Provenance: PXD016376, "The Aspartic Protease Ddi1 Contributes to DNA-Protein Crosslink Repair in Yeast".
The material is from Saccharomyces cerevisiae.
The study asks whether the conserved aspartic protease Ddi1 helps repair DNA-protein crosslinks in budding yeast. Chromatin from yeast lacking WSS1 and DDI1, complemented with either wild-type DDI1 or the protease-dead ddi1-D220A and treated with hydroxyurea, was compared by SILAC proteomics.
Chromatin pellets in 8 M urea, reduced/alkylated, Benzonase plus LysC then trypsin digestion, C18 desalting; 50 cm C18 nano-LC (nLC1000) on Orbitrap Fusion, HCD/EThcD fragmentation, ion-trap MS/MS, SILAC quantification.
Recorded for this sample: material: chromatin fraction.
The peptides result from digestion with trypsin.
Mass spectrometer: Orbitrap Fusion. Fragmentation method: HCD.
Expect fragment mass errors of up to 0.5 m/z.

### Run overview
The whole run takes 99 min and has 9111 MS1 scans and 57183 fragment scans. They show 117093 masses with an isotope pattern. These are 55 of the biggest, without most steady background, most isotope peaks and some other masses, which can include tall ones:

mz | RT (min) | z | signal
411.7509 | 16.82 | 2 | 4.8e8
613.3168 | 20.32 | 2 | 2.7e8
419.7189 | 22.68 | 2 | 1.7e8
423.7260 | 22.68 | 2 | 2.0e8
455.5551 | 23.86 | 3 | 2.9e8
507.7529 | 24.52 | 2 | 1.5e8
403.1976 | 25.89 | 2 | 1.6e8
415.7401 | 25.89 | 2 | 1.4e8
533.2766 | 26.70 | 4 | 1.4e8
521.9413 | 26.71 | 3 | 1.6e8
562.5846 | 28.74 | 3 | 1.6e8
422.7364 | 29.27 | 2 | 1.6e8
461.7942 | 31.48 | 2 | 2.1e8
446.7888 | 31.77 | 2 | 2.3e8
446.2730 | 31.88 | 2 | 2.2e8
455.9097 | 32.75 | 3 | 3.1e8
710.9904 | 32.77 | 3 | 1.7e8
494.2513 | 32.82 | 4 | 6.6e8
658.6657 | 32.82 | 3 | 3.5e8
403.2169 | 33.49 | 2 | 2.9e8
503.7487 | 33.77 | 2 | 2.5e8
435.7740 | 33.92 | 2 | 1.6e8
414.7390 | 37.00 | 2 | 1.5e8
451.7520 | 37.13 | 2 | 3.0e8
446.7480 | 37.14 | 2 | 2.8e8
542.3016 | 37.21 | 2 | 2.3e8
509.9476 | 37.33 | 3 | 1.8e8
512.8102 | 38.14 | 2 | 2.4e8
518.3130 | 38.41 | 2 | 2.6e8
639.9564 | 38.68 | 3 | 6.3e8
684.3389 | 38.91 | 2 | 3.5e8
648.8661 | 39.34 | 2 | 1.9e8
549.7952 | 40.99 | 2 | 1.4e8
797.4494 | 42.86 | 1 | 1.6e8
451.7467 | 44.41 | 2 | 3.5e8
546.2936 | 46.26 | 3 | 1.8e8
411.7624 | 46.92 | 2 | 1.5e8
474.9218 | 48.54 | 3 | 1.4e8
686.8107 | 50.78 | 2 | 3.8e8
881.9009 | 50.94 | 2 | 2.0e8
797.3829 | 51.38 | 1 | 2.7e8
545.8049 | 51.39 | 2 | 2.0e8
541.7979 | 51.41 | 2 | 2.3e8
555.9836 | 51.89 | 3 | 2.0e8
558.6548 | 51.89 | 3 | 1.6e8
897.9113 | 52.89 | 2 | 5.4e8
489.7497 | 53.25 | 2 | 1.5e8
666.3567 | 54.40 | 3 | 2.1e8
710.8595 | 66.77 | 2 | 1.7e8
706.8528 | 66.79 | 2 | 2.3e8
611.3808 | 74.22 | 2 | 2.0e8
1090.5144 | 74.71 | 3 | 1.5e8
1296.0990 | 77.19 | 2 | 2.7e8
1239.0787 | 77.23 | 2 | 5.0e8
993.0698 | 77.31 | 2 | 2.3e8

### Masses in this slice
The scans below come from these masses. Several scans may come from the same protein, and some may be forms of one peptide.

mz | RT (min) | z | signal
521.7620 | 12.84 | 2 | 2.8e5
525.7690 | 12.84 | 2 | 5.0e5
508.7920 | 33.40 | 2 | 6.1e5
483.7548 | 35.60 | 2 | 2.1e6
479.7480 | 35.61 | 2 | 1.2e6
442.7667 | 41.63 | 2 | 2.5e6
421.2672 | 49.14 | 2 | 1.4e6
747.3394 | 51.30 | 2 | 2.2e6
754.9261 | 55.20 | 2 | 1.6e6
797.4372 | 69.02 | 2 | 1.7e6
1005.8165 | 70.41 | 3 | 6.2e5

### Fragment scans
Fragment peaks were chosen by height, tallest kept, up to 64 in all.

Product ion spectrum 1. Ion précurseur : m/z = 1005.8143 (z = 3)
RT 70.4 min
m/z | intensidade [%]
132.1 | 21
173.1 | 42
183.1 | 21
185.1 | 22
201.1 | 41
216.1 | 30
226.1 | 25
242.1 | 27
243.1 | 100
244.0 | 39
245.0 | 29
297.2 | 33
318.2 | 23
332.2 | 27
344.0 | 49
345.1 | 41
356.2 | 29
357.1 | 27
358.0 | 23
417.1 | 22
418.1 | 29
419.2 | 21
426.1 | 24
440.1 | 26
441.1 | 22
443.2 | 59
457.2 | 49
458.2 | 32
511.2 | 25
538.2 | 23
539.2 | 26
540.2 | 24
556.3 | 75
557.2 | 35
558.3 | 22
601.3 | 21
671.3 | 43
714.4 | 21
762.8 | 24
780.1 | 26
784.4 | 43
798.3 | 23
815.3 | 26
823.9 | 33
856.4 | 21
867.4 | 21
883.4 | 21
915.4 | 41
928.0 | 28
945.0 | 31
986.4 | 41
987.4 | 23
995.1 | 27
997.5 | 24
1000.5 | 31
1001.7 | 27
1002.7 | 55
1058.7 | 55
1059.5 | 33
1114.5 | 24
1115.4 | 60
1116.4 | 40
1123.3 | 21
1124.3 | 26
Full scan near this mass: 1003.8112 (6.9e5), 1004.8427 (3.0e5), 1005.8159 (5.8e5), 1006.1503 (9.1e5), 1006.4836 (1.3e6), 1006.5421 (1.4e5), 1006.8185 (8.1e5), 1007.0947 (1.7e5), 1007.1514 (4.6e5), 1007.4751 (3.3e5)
Peptide matches:
  VTNQLTNEIDEISNTDIEAMLDHTYK(+8) (confidence 99%)
Source protein: Pentafunctional AROM polypeptide (ARO1, P08566)
Interpreted peaks: a2 (173.1), b2-H2O (183.1), b2 (201.1), b3-H2O (297.2), y2 (318.2), y3 (419.2), b4-NH3 (426.1), b4 (443.2), b5-H2O or y4-H2O (538.2), b5-NH3 or y4-NH3 (539.2), y4 or b5 (556.3), y5 (671.3), y13++ (780.1), y6 (784.4), y14++ (823.9), b8-NH3 (883.4), y7 (915.4), y8 (986.4), y8 13C (987.4), y18++ (1058.7), y9 (1115.4), y9 13C (1116.4), y19++ (1123.3)

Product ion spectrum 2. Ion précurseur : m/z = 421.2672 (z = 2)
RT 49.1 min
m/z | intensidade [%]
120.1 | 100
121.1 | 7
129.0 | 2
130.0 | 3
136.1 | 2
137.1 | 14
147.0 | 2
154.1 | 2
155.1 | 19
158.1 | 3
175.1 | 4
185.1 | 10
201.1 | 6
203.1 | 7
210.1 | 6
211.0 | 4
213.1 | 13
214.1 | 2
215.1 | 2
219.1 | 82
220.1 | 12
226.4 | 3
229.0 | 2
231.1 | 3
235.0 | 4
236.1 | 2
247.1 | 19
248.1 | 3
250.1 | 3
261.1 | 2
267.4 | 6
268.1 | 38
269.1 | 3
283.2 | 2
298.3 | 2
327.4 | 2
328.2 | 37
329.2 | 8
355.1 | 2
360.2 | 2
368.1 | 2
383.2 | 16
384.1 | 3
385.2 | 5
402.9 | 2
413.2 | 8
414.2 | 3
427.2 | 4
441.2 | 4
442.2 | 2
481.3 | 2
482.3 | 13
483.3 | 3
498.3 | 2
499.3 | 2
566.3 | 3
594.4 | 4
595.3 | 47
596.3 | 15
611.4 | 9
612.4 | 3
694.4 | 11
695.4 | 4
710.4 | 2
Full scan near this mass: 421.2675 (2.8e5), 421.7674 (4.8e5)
Peptide matches:
  FVLVDIK(+8) (confidence 99%)
Source protein: Pentafunctional AROM polypeptide (ARO1, P08566)
Interpreted peaks: y1-H2O (137.1), y1 (155.1), a2 (219.1), b2 (247.1), y2 (268.1), b3 (360.2), y3 (383.2), y3 13C (384.1), p-NH3++ (413.2), b4-H2O (441.2), y4 (482.3), y4 13C (483.3), y5 (595.3), y5 13C (596.3), y6 (694.4), y6 13C (695.4)

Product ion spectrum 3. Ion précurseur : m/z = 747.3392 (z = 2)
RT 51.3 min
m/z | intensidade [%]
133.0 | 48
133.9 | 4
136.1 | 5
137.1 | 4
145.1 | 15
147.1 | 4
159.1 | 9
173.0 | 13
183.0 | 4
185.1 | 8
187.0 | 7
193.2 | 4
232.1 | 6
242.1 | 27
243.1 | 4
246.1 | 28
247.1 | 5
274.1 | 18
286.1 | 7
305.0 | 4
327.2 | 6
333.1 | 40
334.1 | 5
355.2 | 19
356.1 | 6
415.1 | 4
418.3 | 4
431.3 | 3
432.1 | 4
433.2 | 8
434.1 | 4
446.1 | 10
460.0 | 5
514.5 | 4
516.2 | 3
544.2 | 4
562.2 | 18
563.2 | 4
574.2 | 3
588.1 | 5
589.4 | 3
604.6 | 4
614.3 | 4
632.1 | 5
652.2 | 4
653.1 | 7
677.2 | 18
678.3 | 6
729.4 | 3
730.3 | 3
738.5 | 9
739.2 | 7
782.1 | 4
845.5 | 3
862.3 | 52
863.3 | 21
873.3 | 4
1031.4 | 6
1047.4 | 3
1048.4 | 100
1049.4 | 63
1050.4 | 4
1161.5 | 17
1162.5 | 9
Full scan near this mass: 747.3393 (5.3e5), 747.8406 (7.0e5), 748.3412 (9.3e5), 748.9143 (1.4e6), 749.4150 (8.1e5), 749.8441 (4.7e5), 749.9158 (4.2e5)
Peptide matches:
  TAC(cam)IWNADEFTR(+10) (confidence 99%)
Source protein: Pentafunctional AROM polypeptide (ARO1, P08566)
Interpreted peaks: a2 (145.1), imm(W) (159.1), b2 (173.0), y1 (185.1), y2 (286.1), a3 (305.0), b3 (333.1), y3-H2O (415.1), a4 (418.3), y3 (433.2), b4 (446.1), y4-H2O (544.2), y4 (562.2), y4 13C (563.2), b5-H2O (614.3), b5 (632.1), y5 (677.2), y5 13C (678.3), y6-H2O (730.3), p-H2O++ (738.5), y7 (862.3), y7 13C (863.3), y8-NH3 (1031.4), y8 (1048.4), y8 13C (1049.4), y9 (1161.5), y9 13C (1162.5)

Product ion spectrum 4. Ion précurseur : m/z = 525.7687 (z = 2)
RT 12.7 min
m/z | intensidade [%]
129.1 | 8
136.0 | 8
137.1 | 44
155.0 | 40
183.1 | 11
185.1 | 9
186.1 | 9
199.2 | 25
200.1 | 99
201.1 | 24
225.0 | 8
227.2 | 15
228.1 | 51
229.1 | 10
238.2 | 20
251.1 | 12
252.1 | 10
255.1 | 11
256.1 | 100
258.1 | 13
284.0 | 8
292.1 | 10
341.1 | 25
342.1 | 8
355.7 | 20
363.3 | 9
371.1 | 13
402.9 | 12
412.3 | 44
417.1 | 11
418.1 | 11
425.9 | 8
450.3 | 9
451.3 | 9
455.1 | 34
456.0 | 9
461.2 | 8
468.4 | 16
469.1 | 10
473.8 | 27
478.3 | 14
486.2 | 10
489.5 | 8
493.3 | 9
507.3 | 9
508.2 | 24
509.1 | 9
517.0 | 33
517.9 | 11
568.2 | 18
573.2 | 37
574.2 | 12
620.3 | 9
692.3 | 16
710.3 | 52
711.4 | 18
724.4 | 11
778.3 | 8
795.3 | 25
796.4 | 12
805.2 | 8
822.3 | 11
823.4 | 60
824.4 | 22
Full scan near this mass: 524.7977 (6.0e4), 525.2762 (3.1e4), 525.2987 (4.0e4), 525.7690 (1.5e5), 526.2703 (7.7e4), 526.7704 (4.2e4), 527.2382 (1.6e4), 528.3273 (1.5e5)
Peptide matches:
  NLLHSDDTK(+8) (confidence 99%)
Source protein: Pentafunctional AROM polypeptide (ARO1, P08566)
Interpreted peaks: y1-H2O (137.1), y1 (155.0), a2 (200.1), b2 (228.1), y2 (256.1), b3 (341.1), y6++ (355.7), y3 (371.1), y7++ (412.3), b4-NH3 (461.2), b4 (478.3), y4 (486.2), p-H2O++ (517.0), y5 (573.2), y5 13C (574.2), y6-H2O (692.3), y6 (710.3), y6 13C (711.4), b7 (795.3), b7 13C (796.4), y7 (823.4), y7 13C (824.4)

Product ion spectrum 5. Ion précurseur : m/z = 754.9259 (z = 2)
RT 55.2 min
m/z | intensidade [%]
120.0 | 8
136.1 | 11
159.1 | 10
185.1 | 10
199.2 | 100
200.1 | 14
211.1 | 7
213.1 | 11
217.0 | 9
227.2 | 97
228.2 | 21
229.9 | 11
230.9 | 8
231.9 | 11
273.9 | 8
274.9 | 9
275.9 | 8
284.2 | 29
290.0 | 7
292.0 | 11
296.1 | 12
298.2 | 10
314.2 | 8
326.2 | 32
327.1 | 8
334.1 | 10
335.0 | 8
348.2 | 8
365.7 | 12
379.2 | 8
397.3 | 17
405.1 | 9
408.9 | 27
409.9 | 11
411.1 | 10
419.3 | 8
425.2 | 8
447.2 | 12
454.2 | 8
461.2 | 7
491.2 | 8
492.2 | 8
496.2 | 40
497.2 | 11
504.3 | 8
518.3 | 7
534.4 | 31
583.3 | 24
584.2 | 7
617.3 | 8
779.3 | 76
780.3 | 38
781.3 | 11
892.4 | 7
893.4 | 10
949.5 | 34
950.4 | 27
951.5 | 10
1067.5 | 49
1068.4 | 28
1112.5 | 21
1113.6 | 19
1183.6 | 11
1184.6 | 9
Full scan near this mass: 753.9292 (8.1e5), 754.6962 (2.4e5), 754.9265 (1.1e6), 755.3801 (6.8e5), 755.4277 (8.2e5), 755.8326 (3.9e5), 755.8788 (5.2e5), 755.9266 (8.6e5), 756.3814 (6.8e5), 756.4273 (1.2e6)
Peptide matches:
  ILVAYGLPVSPDEK(+8) (confidence 99%)
Source protein: Pentafunctional AROM polypeptide (ARO1, P08566)
Interpreted peaks: imm(Y) (136.1), a2 (199.2), b2 (227.2), y2 (284.2), a3 (298.2), b3 (326.2), b4-H2O (379.2), b4 (397.3), y8++ (447.2), y4 (496.2), y4 13C (497.2), y5 (583.3), y5 13C (584.2), b6 (617.3), y7 (779.3), y7 13C (780.3), y8 (892.4), y9 (949.5), y10 (1112.5), y11 (1183.6), y11 13C (1184.6)

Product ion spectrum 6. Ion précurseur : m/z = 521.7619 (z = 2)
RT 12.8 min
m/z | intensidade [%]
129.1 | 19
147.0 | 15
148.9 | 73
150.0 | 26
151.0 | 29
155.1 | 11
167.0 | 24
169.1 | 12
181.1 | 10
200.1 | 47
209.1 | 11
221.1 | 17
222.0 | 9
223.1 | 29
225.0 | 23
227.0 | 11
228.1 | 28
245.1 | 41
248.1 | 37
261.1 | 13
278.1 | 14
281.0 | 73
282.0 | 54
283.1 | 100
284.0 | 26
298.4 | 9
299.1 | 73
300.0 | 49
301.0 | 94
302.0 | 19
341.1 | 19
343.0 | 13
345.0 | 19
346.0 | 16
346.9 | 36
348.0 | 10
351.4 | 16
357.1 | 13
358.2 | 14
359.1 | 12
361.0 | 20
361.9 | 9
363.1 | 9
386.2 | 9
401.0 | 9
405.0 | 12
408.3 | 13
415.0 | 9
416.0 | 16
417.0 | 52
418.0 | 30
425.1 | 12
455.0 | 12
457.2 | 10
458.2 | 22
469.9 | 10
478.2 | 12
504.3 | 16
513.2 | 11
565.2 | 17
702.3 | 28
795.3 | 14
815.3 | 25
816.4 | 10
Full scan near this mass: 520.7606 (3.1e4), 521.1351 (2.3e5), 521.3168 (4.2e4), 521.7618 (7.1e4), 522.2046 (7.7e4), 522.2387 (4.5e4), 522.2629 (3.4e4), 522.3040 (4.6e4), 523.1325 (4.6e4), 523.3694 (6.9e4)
Relative to scan 4, this peptide measures about 8.01 Da lighter. Shared peaks include that scan's b2, b3 and b7. Shifted by that mass, divided by the ion's charge: scan 4's y1 to 147.0, y2 to 248.1, y6 to 702.3, y7 to 815.3, y7++ to 408.3.
Peptide matches:
  NLLHSDDTK (confidence 99%)
Source protein: Pentafunctional AROM polypeptide (ARO1, P08566)
Interpreted peaks: y1-H2O (129.1), y1 (147.0), a2 (200.1), b2 (228.1), y2 (248.1), y5++ or b5++ (283.1), b3 (341.1), y7++ (408.3), y4 or b4 (478.2), y5 or b5 (565.2), y6 (702.3), b7 (795.3), y7 (815.3), y7 13C (816.4)

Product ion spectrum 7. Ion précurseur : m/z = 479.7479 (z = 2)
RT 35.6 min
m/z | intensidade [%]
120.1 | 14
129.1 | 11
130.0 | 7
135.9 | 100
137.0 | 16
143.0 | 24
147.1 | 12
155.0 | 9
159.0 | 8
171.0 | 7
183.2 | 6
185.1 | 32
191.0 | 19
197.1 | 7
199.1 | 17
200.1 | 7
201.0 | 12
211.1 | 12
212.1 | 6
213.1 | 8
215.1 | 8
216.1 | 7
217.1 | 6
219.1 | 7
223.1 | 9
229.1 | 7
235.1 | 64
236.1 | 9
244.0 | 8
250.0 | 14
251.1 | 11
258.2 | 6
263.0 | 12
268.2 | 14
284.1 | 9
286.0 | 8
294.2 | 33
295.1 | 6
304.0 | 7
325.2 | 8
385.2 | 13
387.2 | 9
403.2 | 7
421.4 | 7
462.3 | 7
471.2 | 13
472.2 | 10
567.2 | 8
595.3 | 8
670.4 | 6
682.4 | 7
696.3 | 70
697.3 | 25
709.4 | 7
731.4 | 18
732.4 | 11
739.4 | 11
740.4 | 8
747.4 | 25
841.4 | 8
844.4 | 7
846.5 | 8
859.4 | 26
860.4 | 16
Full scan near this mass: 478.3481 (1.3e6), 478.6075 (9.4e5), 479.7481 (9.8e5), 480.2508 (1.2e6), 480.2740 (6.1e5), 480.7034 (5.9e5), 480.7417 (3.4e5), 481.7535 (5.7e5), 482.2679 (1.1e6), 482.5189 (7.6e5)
Peptide matches:
  VYTDSVFK (confidence 98%)
Source protein: Pentafunctional AROM polypeptide (ARO1, P08566)
Interpreted peaks: imm(F) (120.1), y1-H2O (129.1), imm(Y) (135.9), y1 (147.1), a2 (235.1), b2 (263.0), y2 (294.2), y4-H2O (462.3), y5 (595.3), y6 (696.3), y6 13C (697.3), y7-H2O (841.4), y7 (859.4), y7 13C (860.4)

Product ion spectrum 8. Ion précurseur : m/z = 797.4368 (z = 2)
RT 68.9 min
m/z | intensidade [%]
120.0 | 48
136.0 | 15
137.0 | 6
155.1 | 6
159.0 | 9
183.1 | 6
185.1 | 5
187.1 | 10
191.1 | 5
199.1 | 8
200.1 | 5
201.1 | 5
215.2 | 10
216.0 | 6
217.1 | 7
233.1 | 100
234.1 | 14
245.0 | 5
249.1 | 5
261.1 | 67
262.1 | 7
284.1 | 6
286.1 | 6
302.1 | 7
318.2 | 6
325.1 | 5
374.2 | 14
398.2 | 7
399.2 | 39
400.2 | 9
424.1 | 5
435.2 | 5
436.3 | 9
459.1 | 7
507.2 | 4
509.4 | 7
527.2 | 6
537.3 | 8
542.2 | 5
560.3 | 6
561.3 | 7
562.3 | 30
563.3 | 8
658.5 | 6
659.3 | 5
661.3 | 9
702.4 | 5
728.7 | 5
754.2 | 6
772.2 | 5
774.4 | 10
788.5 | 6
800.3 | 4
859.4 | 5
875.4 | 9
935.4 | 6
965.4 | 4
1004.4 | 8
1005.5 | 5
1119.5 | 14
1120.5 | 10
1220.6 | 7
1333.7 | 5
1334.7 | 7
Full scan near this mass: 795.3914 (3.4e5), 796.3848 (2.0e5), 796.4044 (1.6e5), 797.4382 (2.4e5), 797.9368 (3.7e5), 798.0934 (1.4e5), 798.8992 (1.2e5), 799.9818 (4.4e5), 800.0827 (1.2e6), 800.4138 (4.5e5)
Peptide matches:
  FILTDETLVYPFK(+8) (confidence 99%)
Source protein: Pentafunctional AROM polypeptide (ARO1, P08566)
Interpreted peaks: imm(Y) (136.0), y1 (155.1), a2 (233.1), b2 (261.1), y2-H2O (284.1), y2 (302.1), b3 (374.2), y3 (399.2), y3 13C (400.2), y9++ (560.3), y4 (562.3), y4 13C (563.3), y5 (661.3), y6 (774.4), p-H2O++ (788.5), y7 (875.4), y9 (1119.5), y9 13C (1120.5), y10 (1220.6), y11 (1333.7)

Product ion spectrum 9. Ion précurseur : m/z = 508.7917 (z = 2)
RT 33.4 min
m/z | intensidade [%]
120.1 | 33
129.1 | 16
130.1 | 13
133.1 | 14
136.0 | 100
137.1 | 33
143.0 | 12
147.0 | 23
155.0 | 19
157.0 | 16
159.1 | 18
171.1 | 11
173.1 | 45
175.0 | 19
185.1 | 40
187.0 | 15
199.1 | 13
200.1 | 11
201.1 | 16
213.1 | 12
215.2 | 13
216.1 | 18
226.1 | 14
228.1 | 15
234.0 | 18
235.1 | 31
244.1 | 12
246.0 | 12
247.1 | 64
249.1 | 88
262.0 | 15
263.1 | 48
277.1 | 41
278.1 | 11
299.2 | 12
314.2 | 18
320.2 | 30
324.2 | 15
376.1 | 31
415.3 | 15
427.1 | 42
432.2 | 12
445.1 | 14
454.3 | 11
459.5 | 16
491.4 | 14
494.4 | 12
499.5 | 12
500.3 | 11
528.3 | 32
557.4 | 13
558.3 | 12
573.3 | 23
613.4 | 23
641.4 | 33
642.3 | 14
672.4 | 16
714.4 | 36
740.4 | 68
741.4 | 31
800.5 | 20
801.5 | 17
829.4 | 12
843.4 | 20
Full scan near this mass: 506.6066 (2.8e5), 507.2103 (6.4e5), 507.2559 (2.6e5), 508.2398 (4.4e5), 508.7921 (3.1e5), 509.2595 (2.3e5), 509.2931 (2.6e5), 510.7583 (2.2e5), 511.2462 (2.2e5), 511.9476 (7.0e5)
Peptide matches:
  YIVLTGNAR(+10) (confidence 99%)
Source protein: Pentafunctional AROM polypeptide (ARO1, P08566)
Interpreted peaks: y1 (185.1), a2 (249.1), b2 (277.1), b3 (376.1), y4 (427.1), y5 (528.3), y6 (641.4), y6 13C (642.3), y7 (740.4), y7 13C (741.4)

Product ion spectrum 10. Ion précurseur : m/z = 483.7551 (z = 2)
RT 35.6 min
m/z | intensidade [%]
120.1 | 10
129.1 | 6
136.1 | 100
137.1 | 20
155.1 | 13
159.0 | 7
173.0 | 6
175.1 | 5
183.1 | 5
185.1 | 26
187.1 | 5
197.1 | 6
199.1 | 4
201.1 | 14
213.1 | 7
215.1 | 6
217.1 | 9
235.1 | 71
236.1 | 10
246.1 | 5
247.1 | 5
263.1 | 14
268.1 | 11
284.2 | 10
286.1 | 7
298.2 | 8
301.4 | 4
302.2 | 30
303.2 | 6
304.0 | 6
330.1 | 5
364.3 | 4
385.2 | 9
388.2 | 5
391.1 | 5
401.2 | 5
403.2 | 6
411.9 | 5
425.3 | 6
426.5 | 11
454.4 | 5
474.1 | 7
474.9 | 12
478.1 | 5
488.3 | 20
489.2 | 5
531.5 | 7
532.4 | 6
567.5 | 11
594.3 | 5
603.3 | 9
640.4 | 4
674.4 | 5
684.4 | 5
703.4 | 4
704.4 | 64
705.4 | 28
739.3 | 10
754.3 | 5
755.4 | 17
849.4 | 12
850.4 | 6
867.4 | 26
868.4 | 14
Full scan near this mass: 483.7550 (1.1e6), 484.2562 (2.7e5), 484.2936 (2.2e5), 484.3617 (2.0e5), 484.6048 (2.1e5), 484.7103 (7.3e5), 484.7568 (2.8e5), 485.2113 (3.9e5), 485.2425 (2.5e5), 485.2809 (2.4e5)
Compared with scan 7, this peptide measures about 8.01 Da heavier. The peaks in common include that scan's b2. Shifted by that mass: that scan's y1 to 155.1, y2 to 302.2, y5 to 603.3, y6 to 704.4, y7 to 867.4.
Peptide matches:
  VYTDSVFK(+8) (confidence 99%)
Source protein: Pentafunctional AROM polypeptide (ARO1, P08566)
Interpreted peaks: imm(F) (120.1), imm(Y) (136.1), y1 (155.1), a2 (235.1), b2 (263.1), y2-H2O (284.2), y2 (302.2), b3 (364.3), y3 (401.2), p-H2O++ (474.9), y4 (488.3), y4 13C (489.2), y5 (603.3), y6 (704.4), y6 13C (705.4), y7-H2O (849.4), y7 (867.4), y7 13C (868.4)

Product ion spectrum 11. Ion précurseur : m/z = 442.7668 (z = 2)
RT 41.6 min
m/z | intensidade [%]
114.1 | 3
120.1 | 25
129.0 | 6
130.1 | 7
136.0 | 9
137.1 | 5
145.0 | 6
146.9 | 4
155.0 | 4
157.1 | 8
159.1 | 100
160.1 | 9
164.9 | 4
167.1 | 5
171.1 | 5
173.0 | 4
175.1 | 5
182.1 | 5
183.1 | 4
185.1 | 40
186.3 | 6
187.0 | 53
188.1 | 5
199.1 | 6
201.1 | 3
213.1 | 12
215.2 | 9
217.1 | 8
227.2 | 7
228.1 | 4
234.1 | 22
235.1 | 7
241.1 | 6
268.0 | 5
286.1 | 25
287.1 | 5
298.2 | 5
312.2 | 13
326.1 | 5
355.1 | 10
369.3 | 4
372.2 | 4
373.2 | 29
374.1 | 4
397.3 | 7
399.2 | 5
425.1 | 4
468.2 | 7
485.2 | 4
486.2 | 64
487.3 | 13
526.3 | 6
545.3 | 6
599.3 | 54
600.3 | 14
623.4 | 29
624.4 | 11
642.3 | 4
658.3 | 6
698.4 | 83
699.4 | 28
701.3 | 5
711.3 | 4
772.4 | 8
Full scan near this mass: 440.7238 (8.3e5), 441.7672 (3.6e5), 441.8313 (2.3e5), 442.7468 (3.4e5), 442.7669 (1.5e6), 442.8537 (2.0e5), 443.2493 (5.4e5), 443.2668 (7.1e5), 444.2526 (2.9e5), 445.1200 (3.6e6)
Peptide matches:
  SVVIIGMR(+10) (confidence 99%)
Source protein: Pentafunctional AROM polypeptide (ARO1, P08566)
Interpreted peaks: a2 (159.1), y1-H2O (167.1), y1 (185.1), b2 (187.0), b3 (286.1), y2-H2O (298.2), y3-H2O (355.1), y3 (373.2), y3 13C (374.1), y4-H2O (468.2), y4 (486.2), y4 13C (487.3), y5 (599.3), y5 13C (600.3), y6 (698.4), y6 13C (699.4)

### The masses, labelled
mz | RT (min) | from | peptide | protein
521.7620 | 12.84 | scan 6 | NLLHSDDTK | ARO1
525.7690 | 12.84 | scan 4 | NLLHSDDTK(+8) | ARO1
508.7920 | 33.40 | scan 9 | YIVLTGNAR(+10) | ARO1
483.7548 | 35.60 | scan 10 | VYTDSVFK(+8) | ARO1
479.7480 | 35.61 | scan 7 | VYTDSVFK | ARO1
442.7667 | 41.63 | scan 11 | SVVIIGMR(+10) | ARO1
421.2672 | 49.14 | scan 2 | FVLVDIK(+8) | ARO1
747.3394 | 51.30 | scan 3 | TAC(cam)IWNADEFTR(+10) | ARO1
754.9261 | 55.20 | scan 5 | ILVAYGLPVSPDEK(+8) | ARO1
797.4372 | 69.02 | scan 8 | FILTDETLVYPFK(+8) | ARO1
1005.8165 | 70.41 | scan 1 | VTNQLTNEIDEISNTDIEAMLDHTYK(+8) | ARO1

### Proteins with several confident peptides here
- Scans 1, 2, 3, 4, 5, 6, 7, 8, 9, 10 and 11: 9 peptides of Pentafunctional AROM polypeptide (ARO1, P08566). These scans cover residues 167-173, 193-204, 224-249, 327-340, 397-409, 446-454, 521-529, 562-569 and 890-897 of its 1588 residues.